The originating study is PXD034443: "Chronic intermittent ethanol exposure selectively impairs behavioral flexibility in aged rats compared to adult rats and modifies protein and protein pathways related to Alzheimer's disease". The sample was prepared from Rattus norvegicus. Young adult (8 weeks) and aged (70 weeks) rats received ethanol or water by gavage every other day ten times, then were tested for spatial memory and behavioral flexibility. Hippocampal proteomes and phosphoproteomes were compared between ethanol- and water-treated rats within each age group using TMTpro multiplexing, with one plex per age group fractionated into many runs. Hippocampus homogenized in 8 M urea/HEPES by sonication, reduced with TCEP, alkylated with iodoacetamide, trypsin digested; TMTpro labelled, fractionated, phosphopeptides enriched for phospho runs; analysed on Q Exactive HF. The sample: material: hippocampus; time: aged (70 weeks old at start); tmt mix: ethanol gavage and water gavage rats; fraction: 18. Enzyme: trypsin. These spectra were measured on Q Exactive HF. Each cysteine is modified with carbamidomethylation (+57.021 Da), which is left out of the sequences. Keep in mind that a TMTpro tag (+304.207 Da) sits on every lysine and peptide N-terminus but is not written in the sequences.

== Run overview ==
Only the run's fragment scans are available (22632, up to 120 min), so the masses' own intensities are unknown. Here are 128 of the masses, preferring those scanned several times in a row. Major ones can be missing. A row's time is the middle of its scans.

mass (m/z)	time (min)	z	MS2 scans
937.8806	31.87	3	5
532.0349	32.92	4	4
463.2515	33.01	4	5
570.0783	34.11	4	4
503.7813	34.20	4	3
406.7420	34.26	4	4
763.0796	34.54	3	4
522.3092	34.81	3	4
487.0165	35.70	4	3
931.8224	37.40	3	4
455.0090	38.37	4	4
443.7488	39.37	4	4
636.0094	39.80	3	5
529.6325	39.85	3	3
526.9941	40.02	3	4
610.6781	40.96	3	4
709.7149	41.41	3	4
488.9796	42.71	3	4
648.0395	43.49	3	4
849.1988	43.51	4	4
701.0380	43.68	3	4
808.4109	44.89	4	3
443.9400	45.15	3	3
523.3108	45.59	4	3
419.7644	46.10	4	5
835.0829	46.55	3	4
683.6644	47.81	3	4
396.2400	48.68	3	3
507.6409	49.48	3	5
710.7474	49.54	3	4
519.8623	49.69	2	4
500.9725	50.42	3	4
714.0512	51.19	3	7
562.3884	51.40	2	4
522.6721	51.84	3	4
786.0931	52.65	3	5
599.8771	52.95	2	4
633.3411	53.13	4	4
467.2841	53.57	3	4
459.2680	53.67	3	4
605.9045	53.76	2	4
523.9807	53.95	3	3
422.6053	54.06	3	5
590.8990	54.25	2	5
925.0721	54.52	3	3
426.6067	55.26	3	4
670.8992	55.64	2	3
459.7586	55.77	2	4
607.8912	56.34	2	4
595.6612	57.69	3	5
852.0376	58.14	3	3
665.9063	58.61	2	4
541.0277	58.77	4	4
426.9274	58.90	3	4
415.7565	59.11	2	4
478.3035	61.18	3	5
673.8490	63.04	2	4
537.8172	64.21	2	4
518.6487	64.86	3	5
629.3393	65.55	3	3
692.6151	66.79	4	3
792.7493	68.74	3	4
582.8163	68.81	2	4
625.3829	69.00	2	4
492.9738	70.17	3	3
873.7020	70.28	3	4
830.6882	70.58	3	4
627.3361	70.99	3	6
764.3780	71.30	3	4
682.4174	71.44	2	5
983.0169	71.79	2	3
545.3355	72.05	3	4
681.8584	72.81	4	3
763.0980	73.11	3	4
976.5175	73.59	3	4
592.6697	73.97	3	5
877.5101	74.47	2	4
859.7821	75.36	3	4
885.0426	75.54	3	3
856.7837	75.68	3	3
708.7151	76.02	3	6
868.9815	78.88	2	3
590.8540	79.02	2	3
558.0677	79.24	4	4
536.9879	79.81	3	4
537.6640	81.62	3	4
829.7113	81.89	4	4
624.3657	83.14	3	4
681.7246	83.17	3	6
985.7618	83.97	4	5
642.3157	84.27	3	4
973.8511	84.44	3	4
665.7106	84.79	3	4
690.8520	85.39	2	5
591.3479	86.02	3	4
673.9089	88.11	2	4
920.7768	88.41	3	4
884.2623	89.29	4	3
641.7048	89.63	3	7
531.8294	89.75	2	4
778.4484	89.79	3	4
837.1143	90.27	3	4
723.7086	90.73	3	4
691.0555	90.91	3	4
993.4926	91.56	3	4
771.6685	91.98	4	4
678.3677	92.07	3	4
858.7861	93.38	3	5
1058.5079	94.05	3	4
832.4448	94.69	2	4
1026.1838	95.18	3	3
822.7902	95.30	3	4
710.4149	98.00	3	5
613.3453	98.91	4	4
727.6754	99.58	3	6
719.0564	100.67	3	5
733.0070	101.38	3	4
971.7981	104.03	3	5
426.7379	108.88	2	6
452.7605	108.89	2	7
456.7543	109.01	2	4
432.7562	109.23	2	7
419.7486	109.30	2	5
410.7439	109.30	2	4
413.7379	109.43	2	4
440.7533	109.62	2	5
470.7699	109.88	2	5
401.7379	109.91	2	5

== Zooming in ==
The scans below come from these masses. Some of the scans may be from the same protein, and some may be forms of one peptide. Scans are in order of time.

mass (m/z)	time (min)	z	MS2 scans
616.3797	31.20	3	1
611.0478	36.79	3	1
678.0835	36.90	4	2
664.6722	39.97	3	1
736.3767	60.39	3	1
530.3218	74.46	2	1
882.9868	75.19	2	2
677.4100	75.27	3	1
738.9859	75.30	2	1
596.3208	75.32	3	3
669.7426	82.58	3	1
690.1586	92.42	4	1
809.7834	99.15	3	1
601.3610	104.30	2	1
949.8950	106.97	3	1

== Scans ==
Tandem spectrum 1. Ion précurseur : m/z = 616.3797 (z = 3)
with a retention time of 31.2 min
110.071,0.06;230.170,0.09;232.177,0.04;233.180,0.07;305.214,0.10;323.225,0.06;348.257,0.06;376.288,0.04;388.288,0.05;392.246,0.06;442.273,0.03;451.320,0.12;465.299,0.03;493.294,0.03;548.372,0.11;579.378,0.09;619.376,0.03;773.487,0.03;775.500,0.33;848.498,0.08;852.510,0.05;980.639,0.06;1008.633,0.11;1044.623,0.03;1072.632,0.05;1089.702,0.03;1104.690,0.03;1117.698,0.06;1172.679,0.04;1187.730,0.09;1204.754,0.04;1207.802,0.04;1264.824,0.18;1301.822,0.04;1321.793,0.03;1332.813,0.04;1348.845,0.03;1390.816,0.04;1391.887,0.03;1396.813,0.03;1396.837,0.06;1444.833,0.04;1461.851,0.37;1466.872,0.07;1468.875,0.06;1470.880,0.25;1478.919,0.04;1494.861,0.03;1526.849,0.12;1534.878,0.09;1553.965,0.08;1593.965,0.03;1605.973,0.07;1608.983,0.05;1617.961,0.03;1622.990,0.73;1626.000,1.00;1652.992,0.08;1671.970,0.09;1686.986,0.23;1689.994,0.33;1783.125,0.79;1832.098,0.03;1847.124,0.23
Interpretation: STM[Oxidation]KPVQK [90%]
Interpreted peaks:
305.214 → cleaved tag
392.246 → b1
451.320 → y1
465.299 → a2
493.294 → b2
579.378 → y2
775.500 → y4
1008.633 → b4-CH4SO
1072.632 → b4
1204.754 → b6-CH4SO
1207.802 → y5
1332.813 → b7-CH4SO
1391.887 → y7-CH4SO
1396.813 → b7
1847.124 → parent

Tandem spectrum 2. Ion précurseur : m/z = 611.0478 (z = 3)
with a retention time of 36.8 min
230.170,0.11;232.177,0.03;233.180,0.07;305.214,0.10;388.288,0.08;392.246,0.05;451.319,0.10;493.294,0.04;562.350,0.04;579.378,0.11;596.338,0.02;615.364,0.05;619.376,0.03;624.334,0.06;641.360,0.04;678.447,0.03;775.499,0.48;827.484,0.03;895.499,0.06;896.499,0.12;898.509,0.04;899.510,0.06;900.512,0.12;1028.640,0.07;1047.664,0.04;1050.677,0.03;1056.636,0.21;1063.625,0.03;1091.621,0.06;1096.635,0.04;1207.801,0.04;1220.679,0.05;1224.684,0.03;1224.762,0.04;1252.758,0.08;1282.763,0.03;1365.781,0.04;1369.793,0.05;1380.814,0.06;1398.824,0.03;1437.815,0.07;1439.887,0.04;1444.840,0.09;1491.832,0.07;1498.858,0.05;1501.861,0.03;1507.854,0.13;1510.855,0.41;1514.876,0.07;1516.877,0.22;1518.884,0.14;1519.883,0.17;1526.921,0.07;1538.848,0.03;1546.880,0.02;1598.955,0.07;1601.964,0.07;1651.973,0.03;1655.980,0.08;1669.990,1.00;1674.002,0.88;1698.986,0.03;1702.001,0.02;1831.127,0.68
Relative to scan 1, this peptide measures about 16.00 Da lighter. Shared peaks include that scan's b1, b2, y1, y2, y4 and y5. Moved by the same mass: scan 1's b4 to 1056.636, b7 to 1380.814.
Interpretation: STMKPVQK [99%]
Interpreted peaks:
305.214 → cleaved tag
392.246 → b1
451.319 → y1
493.294 → b2
562.350 → y2-NH3
579.378 → y2
596.338 → a3
624.334 → b3
678.447 → y3
775.499 → y4
1028.640 → a4
1056.636 → b4
1207.801 → y5
1224.762 → a6
1252.758 → b6
1380.814 → b7
1439.887 → y7
1831.127 → parent

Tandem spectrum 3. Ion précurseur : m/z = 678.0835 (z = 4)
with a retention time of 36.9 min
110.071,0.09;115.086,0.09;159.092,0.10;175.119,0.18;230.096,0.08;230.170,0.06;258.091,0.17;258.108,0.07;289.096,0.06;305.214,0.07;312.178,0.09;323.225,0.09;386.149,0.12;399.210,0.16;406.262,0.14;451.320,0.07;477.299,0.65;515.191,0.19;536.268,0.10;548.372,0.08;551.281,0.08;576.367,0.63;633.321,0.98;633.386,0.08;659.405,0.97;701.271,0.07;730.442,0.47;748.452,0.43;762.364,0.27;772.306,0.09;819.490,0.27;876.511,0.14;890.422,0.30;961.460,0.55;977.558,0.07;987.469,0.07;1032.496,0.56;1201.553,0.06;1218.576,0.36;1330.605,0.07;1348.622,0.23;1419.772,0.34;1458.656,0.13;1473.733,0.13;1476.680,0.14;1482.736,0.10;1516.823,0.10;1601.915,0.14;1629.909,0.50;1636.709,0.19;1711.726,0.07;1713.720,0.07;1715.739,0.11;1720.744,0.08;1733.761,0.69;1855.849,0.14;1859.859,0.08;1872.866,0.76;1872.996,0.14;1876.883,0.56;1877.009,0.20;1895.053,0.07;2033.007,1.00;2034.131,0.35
Interpretation: TAVTAAGTPCQEWAAQEPHSHR [99%]
Interpreted peaks:
110.071 → Imm-H
159.092 → Imm-W
175.119 → y1
230.096 → internal-PC-CO
258.091 → internal-PC
258.108 → internal-QE
289.096 → internal-CQ
305.214 → cleaved tag
312.178 → y2
386.149 → internal-PCQ
399.210 → y3
406.262 → b1
477.299 → b2
515.191 → internal-PCQE
536.268 → y4
548.372 → a3
576.367 → b3
633.321 → y5
659.405 → b4-H2O
701.271 → internal-PCQEW
730.442 → b5-H2O
748.452 → b5
762.364 → y6
772.306 → internal-PCQEWA
819.490 → b6
876.511 → b7
890.422 → y7
961.460 → y8
977.558 → b8
1032.496 → y9
1201.553 → y10-NH3
1218.576 → y10
1458.656 → y12-NH3
1473.733 → b12-H2O
1715.739 → y14-NH3

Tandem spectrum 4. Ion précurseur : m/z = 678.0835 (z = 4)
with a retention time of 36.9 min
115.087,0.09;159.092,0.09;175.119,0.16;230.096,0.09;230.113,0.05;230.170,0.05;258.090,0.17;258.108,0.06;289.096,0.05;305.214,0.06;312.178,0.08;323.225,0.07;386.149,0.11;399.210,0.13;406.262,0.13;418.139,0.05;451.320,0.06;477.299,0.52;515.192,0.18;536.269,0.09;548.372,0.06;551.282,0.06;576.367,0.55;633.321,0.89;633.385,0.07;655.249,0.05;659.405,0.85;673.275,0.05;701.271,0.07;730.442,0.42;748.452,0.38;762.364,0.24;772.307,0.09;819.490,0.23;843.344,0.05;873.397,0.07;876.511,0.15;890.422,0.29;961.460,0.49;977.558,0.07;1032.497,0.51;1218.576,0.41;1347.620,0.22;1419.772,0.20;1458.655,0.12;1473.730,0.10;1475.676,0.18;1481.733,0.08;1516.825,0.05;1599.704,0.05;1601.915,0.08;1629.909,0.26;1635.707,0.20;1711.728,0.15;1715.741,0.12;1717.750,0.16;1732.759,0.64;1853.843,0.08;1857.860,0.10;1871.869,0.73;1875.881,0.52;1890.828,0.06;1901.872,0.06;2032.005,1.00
The same precursor as scan 3 and at about the same time. The peaks in common include scan 3's y3, y4, y5, y6, y7, y8, y9 and y10.
Interpretation: TAVTAAGTPCQEWAAQEPHSHR [99%]
Interpreted peaks:
159.092 → Imm-W
175.119 → y1
230.096 → internal-PC-CO
230.113 → internal-AGT
258.090 → internal-PC
258.108 → internal-QE
289.096 → internal-CQ
305.214 → cleaved tag
312.178 → y2
386.149 → internal-PCQ
399.210 → y3
406.262 → b1
418.139 → internal-CQE
477.299 → b2
515.192 → internal-PCQE
536.269 → y4
548.372 → a3
576.367 → b3
633.321 → y5
659.405 → b4-H2O
701.271 → internal-PCQEW
730.442 → b5-H2O
748.452 → b5
762.364 → y6
772.307 → internal-PCQEWA
819.490 → b6
873.397 → y7-NH3
876.511 → b7
890.422 → y7
961.460 → y8
977.558 → b8
1032.497 → y9
1218.576 → y10
1347.620 → y11
1458.655 → y12-NH3
1473.730 → b12-H2O
1475.676 → y12
1635.707 → y13
1715.741 → y14-NH3
1732.759 → y14
1890.828 → y16

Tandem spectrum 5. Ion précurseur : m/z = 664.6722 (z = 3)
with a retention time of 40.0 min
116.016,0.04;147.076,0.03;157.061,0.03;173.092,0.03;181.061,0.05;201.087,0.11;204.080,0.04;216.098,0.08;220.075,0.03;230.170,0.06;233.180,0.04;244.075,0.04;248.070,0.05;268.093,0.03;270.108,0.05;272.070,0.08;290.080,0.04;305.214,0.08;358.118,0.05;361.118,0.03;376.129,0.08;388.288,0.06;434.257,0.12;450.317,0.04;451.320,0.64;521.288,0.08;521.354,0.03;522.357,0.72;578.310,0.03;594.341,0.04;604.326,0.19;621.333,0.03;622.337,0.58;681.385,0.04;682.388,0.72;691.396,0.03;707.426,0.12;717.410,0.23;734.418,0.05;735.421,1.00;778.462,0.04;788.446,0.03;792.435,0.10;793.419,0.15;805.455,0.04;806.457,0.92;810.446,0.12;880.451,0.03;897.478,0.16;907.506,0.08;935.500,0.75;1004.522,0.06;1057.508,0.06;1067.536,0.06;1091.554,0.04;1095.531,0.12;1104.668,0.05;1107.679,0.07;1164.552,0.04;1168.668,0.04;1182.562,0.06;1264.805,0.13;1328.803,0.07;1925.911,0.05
Interpretation: ESTLAECSQCAK [99%]
Interpreted peaks:
173.092 → internal-AE-CO
201.087 → internal-AE
216.098 → internal-SQ
220.075 → internal-CS-CO
248.070 → internal-CS
272.070 → internal-EC-H2O
290.080 → internal-EC
305.214 → cleaved tag
358.118 → internal-CSQ-H2O
361.118 → internal-AEC
376.129 → internal-CSQ
434.257 → b1
451.320 → y1
521.288 → b2
522.357 → y2
594.341 → a3
604.326 → b3-H2O
622.337 → b3
682.388 → y3
707.426 → a4
717.410 → b4-H2O
735.421 → b4
778.462 → a5
788.446 → b5-H2O
792.435 → y4-H2O
793.419 → y4-NH3
806.457 → b5
810.446 → y4
880.451 → y5-NH3
897.478 → y5
907.506 → a6
935.500 → b6
1057.508 → y6
1067.536 → a7
1095.531 → b7
1164.552 → b8-H2O
1182.562 → b8

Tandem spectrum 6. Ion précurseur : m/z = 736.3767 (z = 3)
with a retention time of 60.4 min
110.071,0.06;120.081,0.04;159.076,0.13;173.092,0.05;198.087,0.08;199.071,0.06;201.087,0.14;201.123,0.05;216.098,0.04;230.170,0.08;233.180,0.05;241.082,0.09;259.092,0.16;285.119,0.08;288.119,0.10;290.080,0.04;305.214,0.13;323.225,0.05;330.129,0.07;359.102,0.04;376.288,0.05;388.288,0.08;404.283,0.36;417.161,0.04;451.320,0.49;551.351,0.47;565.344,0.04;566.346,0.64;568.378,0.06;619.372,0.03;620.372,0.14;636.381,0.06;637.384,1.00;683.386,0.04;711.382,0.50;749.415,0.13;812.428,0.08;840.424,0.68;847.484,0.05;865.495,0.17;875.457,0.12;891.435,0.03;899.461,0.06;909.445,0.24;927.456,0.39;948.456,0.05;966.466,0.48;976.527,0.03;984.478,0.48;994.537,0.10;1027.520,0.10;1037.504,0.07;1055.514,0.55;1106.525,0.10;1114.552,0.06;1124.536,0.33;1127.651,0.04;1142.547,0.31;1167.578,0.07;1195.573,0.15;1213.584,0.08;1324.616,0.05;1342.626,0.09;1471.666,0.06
Interpretation: VFCESGASAEEVADK [99%]
Interpreted peaks:
120.081 → Imm-F
159.076 → internal-AS
173.092 → internal-AE-CO
198.087 → internal-SGA-H2O
201.087 → internal-AE
216.098 → internal-SGA
241.082 → internal-EE-H2O
259.092 → internal-EE
288.119 → internal-SAE
290.080 → internal-CE
305.214 → cleaved tag
330.129 → internal-AEE
376.288 → a1
404.283 → b1
417.161 → internal-SAEE
451.320 → y1
551.351 → b2
566.346 → y2
619.372 → y3-H2O
637.384 → y3
683.386 → a3
711.382 → b3
812.428 → a4
840.424 → b4
847.484 → y5-H2O
865.495 → y5
899.461 → a5
909.445 → b5-H2O
927.456 → b5
966.466 → b6-H2O
976.527 → y6-H2O
984.478 → b6
994.537 → y6
1027.520 → a7
1037.504 → b7-H2O
1055.514 → b7
1114.552 → a8
1124.536 → b8-H2O
1142.547 → b8
1195.573 → b9-H2O
1213.584 → b9
1324.616 → b10-H2O
1342.626 → b10
1471.666 → b11

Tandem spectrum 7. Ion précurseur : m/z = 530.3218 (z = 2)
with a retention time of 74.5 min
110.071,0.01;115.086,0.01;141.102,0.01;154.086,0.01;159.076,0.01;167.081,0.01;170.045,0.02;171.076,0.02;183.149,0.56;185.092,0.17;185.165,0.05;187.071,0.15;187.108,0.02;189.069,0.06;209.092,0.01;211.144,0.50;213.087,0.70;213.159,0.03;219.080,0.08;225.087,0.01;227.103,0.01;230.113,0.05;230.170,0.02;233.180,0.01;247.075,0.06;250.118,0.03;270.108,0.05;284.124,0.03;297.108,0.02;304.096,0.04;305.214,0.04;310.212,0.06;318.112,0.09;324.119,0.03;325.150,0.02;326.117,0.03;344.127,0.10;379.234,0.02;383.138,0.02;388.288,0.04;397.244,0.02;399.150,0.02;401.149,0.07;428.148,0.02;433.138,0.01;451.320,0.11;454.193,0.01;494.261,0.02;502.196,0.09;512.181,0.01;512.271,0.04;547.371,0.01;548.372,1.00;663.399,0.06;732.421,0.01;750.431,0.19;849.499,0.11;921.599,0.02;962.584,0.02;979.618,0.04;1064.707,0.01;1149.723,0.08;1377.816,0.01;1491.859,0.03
Interpretation: unassigned

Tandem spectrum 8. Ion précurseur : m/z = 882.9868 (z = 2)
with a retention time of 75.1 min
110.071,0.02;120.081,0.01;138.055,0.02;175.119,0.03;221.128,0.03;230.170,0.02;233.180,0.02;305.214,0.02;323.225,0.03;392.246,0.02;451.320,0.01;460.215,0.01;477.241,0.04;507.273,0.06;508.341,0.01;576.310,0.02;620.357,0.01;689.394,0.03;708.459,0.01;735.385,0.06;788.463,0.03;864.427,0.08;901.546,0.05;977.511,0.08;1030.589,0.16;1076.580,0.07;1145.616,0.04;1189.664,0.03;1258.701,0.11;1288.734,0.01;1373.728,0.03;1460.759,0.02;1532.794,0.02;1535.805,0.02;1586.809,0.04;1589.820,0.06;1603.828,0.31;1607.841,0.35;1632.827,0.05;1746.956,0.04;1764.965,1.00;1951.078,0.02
Interpretation: SDIDEIVLVGGSTR [99%]
Interpreted peaks:
175.119 → y1
305.214 → cleaved tag
392.246 → b1
460.215 → y5-NH3
477.241 → y5
507.273 → b2
576.310 → y6
620.357 → b3
689.394 → y7
735.385 → b4
788.463 → y8
864.427 → b5
901.546 → y9
977.511 → b6
1030.589 → y10
1076.580 → b7
1145.616 → y11
1189.664 → b8
1258.701 → y12
1288.734 → b9
1373.728 → y13
1764.965 → parent

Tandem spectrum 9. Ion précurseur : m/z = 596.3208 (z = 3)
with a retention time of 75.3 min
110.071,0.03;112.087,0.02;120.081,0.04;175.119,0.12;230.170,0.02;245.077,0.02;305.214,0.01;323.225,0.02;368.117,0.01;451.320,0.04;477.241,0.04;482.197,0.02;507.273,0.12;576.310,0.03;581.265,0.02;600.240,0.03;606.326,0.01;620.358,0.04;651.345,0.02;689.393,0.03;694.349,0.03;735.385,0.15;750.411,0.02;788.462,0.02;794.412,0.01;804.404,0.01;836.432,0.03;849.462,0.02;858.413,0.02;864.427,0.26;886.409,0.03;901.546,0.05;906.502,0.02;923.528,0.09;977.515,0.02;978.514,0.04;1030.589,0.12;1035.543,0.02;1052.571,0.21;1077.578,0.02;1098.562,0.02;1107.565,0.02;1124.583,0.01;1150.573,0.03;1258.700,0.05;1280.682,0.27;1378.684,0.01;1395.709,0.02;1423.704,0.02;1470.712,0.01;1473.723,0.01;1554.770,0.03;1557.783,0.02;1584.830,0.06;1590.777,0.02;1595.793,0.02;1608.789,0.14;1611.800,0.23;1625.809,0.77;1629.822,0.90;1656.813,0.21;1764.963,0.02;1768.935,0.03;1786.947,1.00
Compared with scan 8, this peptide measures about 21.98 Da heavier. The peaks in common include scan 8's b3, b4, y1, y5, y6, y7, y8 and y9. Shifted by that mass: scan 8's b5 to 886.409, b7 to 1098.562, y10 to 1052.571, y12 to 1280.682, y13 to 1395.709.
Interpretation: SDIDEIVLVGGSTR with a sodium ion in place of a proton (+21.982 Da) (unlocalised) [90%]
Interpreted peaks:
112.087 → Imm-R-NH3
175.119 → y1
305.214 → cleaved tag
477.241 → y5
507.273 → b2
576.310 → y6
620.358 → b3
689.393 → y7
735.385 → b4
788.462 → y8
858.413 → a5
886.409 → b5
901.546 → y9
1035.543 → y10-NH3
1052.571 → y10
1098.562 → b7
1150.573 → y11-NH3
1280.682 → y12
1378.684 → y13-NH3
1395.709 → y13
1786.947 → parent

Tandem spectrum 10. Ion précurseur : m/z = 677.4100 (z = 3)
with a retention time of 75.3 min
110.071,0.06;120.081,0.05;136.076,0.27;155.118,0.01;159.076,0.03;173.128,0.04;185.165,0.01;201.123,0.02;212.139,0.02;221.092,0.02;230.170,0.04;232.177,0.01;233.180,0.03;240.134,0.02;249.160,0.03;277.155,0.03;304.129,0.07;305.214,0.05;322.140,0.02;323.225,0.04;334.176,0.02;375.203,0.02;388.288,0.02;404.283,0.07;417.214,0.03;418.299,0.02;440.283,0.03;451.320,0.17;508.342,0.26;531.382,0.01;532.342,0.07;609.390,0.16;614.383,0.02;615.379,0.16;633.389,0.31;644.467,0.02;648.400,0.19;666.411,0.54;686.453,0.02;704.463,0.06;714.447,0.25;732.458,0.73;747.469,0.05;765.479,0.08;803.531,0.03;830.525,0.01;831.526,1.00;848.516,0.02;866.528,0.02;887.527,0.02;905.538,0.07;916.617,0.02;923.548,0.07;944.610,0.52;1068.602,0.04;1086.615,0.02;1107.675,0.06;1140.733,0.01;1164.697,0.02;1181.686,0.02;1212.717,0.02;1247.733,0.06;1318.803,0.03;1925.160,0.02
Interpretation: VQTVVLYGTVGTGK [99%]
Interpreted peaks:
136.076 → Imm-Y
159.076 → internal-GT
173.128 → internal-TV-CO
201.123 → internal-TV
221.092 → internal-YG
249.160 → internal-LY-CO
277.155 → internal-LY
304.129 → internal-YGT-H2O
305.214 → cleaved tag
322.140 → internal-YGT
334.176 → internal-LYG
404.283 → b1
451.320 → y1
508.342 → y2
532.342 → b2
609.390 → y3
615.379 → b3-H2O
633.389 → b3
648.400 → y4-H2O
666.411 → y4
704.463 → a4
714.447 → b4-H2O
732.458 → b4
747.469 → y5-H2O
765.479 → y5
803.531 → a5
831.526 → b5
848.516 → y6-H2O
866.528 → y6
905.538 → y7-H2O
916.617 → a6
923.548 → y7
944.610 → b6
1068.602 → y8-H2O
1086.615 → y8
1107.675 → b7
1164.697 → b8
1181.686 → y9-H2O
1247.733 → b9-H2O

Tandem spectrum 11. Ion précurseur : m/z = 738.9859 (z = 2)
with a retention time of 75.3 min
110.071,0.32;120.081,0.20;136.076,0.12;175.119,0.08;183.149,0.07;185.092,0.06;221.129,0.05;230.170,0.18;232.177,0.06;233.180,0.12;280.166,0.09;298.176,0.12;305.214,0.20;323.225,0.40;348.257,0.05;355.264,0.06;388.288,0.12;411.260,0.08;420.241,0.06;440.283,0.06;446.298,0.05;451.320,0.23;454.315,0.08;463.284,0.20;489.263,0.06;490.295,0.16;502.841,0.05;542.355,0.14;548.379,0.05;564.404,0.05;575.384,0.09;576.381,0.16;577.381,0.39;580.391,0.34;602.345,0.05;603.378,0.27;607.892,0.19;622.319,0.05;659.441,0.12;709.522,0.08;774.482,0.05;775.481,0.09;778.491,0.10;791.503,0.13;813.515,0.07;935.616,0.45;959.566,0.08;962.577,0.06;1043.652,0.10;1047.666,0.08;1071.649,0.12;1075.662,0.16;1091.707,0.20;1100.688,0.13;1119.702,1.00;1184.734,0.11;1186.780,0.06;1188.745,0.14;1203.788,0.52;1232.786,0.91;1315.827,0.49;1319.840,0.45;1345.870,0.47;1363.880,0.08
Interpretation: KPTPSLLI [75%]
Interpreted peaks:
280.166 → internal-PSL-H2O
298.176 → internal-PSL
305.214 → cleaved tag
411.260 → internal-PSLL
542.355 → y5
607.892 → b6-H2O++
709.522 → a1
935.616 → b3
1091.707 → a5
1119.702 → b5
1232.786 → b6
1345.870 → b7

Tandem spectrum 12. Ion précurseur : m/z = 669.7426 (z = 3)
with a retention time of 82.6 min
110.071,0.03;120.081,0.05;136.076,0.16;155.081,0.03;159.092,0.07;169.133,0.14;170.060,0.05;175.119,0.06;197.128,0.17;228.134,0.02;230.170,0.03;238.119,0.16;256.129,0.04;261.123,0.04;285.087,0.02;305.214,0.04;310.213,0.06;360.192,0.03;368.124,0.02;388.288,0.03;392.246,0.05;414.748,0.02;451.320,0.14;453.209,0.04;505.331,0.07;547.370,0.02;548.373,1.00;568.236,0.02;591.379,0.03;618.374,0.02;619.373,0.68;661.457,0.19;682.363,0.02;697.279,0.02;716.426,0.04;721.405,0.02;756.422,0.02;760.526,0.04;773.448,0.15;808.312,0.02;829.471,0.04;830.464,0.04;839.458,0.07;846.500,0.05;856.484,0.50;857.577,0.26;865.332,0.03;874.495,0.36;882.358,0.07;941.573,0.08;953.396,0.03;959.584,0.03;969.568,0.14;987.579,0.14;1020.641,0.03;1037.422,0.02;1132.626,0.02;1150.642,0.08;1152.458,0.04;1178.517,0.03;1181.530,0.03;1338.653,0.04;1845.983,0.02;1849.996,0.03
Interpretation: SLNPGTIYPVLPK [99%]
Interpreted peaks:
136.076 → Imm-Y
155.081 → internal-PG
169.133 → internal-PV-CO
197.128 → internal-PV
228.134 → internal-LN
238.119 → internal-PGT-H2O
256.129 → internal-PGT
261.123 → internal-YP
305.214 → cleaved tag
310.213 → internal-PVL
360.192 → internal-YPV
392.246 → b1
451.320 → y1
505.331 → b2
548.373 → y2
591.379 → a3
619.373 → b3
661.457 → y3
716.426 → b4
756.422 → b5-NH3
760.526 → y4
773.448 → b5
846.500 → a6
856.484 → b6-H2O
857.577 → y5
874.495 → b6
959.584 → a7
969.568 → b7-H2O
987.579 → b7
1020.641 → y6
1132.626 → b8-H2O
1150.642 → b8

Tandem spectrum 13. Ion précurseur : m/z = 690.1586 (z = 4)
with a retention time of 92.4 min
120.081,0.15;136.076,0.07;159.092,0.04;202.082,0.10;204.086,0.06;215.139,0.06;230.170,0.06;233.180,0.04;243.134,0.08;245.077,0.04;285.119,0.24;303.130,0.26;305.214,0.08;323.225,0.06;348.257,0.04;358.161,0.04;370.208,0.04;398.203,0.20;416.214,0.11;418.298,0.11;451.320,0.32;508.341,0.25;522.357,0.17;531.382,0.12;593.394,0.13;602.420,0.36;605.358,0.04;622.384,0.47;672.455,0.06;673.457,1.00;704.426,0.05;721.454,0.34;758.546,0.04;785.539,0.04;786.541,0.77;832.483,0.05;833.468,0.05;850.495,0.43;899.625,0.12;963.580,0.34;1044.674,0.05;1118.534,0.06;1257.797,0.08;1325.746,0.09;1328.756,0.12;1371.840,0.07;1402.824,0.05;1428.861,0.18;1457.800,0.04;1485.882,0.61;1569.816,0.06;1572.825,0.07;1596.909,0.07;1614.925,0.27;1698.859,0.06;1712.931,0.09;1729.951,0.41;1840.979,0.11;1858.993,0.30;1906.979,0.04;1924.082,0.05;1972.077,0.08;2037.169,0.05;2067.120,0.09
Interpretation: LLAALLEDEGGNGRPLLQAAK [99%]
Interpreted peaks:
215.139 → internal-LE-CO
243.134 → internal-LE
245.077 → internal-ED
305.214 → cleaved tag
358.161 → internal-LED
418.298 → b1
451.320 → y1
522.357 → y2
531.382 → b2
593.394 → y3
602.420 → b3
673.457 → b4
704.426 → y4-NH3
721.454 → y4
758.546 → a5
786.541 → b5
899.625 → b6
1044.674 → y7
1257.797 → y9
1371.840 → y10
1428.861 → y11
1485.882 → y12
1596.909 → y13-H2O
1614.925 → y13
1712.931 → y14-NH3
1729.951 → y14
1840.979 → y15-H2O
1858.993 → y15
1924.082 → b16
1972.077 → y16
2037.169 → b17

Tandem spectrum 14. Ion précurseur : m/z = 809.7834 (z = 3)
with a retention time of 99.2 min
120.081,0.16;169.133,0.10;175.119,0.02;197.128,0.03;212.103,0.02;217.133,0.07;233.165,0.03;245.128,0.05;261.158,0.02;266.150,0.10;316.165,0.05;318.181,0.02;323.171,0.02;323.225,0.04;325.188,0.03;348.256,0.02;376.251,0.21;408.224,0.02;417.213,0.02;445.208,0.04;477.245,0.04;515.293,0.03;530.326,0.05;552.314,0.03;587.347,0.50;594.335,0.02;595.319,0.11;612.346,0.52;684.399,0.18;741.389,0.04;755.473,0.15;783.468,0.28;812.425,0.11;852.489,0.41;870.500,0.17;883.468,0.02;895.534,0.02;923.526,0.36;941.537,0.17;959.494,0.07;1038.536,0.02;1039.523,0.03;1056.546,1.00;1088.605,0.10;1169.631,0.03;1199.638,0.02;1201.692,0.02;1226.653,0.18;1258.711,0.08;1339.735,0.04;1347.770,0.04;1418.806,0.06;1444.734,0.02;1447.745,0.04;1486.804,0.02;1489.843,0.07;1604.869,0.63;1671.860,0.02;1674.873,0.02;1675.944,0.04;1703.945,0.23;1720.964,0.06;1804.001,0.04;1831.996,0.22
Interpretation: APGGPVSAFLGIPFAEPPVGSR [99%]
Interpreted peaks:
120.081 → Imm-F
169.133 → internal-PV-CO
175.119 → y1
197.128 → internal-PV
212.103 → internal-PGG
217.133 → internal-PF-CO
233.165 → internal-FL-CO
245.128 → internal-PF
261.158 → internal-FL
316.165 → internal-PFA
318.181 → internal-FLG
348.256 → a1
376.251 → b1
408.224 → internal-PGGPV
445.208 → internal-PFAE
515.293 → y5
530.326 → b3
587.347 → b4
594.335 → y6-H2O
595.319 → y6-NH3
612.346 → y6
684.399 → b5
741.389 → y7
755.473 → a6
783.468 → b6
812.425 → y8
852.489 → b7-H2O
870.500 → b7
923.526 → b8-H2O
941.537 → b8
959.494 → y9
1038.536 → y10-H2O
1039.523 → y10-NH3
1056.546 → y10
1088.605 → b9
1169.631 → y11
1201.692 → b10
1226.653 → y12
1258.711 → b11
1339.735 → y13
1486.804 → y14

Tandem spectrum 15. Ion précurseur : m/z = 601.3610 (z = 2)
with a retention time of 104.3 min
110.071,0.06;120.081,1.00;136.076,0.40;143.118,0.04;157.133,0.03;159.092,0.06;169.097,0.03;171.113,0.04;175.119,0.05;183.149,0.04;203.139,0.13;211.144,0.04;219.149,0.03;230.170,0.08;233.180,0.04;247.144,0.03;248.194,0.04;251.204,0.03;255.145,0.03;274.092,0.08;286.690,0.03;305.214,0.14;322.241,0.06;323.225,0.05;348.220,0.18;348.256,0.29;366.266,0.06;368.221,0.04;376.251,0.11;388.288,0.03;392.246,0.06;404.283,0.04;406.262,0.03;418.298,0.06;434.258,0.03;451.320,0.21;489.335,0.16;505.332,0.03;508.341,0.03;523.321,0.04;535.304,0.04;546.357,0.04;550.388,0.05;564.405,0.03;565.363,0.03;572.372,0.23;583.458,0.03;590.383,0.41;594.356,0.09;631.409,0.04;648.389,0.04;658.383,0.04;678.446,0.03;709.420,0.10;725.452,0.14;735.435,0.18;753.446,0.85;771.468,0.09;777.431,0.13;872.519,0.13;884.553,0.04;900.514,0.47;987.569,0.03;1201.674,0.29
Interpretation: ALTYFVAL [98%]
Interpreted peaks:
120.081 → Imm-F
136.076 → Imm-Y
143.118 → internal-VA-CO
171.113 → internal-VA
203.139 → y2
219.149 → internal-FV-CO
247.144 → internal-FV
305.214 → cleaved tag
348.256 → a1
376.251 → b1
489.335 → b2
572.372 → b3-H2O
590.383 → b3
725.452 → a4
735.435 → b4-H2O
753.446 → b4
872.519 → a5
900.514 → b5

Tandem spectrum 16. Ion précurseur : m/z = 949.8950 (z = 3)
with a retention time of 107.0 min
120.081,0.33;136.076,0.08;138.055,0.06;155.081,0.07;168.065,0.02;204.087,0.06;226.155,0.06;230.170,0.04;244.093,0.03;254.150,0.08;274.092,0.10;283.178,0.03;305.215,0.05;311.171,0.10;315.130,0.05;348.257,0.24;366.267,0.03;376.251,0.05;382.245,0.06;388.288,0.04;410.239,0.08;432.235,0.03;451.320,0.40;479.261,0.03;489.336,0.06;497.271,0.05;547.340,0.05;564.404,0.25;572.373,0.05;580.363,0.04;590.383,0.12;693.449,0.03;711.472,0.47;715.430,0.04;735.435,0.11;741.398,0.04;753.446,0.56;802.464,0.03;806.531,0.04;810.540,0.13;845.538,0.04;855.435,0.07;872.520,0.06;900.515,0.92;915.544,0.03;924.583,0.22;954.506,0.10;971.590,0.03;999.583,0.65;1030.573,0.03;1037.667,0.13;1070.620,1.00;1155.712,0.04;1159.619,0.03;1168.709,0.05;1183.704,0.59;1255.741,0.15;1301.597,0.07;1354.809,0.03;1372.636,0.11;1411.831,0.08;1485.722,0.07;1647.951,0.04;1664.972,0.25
Compared with scan 15, the neutral mass is about 1645.96 Da heavier. The peaks in common include scan 15's b1, b2, b3, b4 and b5.
Interpretation: ALTYFVALPGVGVSMLNVFLK [99%]
Interpreted peaks:
120.081 → Imm-F
136.076 → Imm-Y
155.081 → internal-PG
254.150 → internal-PGV
305.215 → cleaved tag
311.171 → internal-PGVG
348.257 → a1
376.251 → b1
410.239 → internal-PGVGV
451.320 → y1
489.336 → b2
497.271 → internal-PGVGVS
564.404 → y2
572.373 → b3-H2O
590.383 → b3
711.472 → y3
735.435 → b4-H2O
753.446 → b4
810.540 → y4
872.520 → a5
900.515 → b5
924.583 → y5
971.590 → a6
999.583 → b6
1037.667 → y6
1070.620 → b7
1155.712 → a8
1168.709 → y7
1183.704 → b8
1255.741 → y8
1354.809 → y9
1411.831 → y10
1647.951 → y13-NH3
1664.972 → y13

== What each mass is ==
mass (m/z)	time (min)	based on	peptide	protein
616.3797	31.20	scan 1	STM[Oxidation]KPVQK	Hspa5
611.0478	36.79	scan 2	STMKPVQK	Hspa5
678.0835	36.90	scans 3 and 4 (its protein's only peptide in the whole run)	TAVTAAGTPCQEWAAQEPHSHR	Plg (rests on one peptide)
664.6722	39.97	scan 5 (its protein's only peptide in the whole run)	ESTLAECSQCAK	Clcc1 (rests on one peptide)
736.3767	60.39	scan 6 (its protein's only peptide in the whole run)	VFCESGASAEEVADK	Thnsl1 (rests on one peptide)
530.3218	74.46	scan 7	unknown	-
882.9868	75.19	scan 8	SDIDEIVLVGGSTR	Hspa5
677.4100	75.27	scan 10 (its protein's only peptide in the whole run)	VQTVVLYGTVGTGK	Nlrx1 (rests on one peptide)
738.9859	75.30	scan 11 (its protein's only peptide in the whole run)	KPTPSLLI (uncertain)	Ppp1r8, if the peptide is right (rests on one peptide)
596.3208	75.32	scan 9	SDIDEIVLVGGSTR + a sodium ion in place of a proton (+21.982 Da) (site open)	Hspa5
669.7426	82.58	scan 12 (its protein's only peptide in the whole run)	SLNPGTIYPVLPK	Slc5a6 (rests on one peptide)
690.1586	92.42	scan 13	LLAALLEDEGGNGRPLLQAAK	Tln1
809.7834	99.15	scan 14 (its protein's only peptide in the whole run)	APGGPVSAFLGIPFAEPPVGSR	Ache (rests on one peptide)
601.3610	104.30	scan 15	ALTYFVAL	Cox6a1
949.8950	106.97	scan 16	ALTYFVALPGVGVSMLNVFLK	Cox6a1

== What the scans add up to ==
- Scans 1, 2, 8 and 9: 2 peptides of Endoplasmic reticulum chaperone BiP (Hspa5, P06761). These scans cover residues 337-344 and 354-367 of its 654 residues.
- Scans 15 and 16: 2 peptides of Cytochrome c oxidase subunit 6A1, mitochondrial (Cox6a1, P10818). These scans cover residues 42-62 of its 111 residues.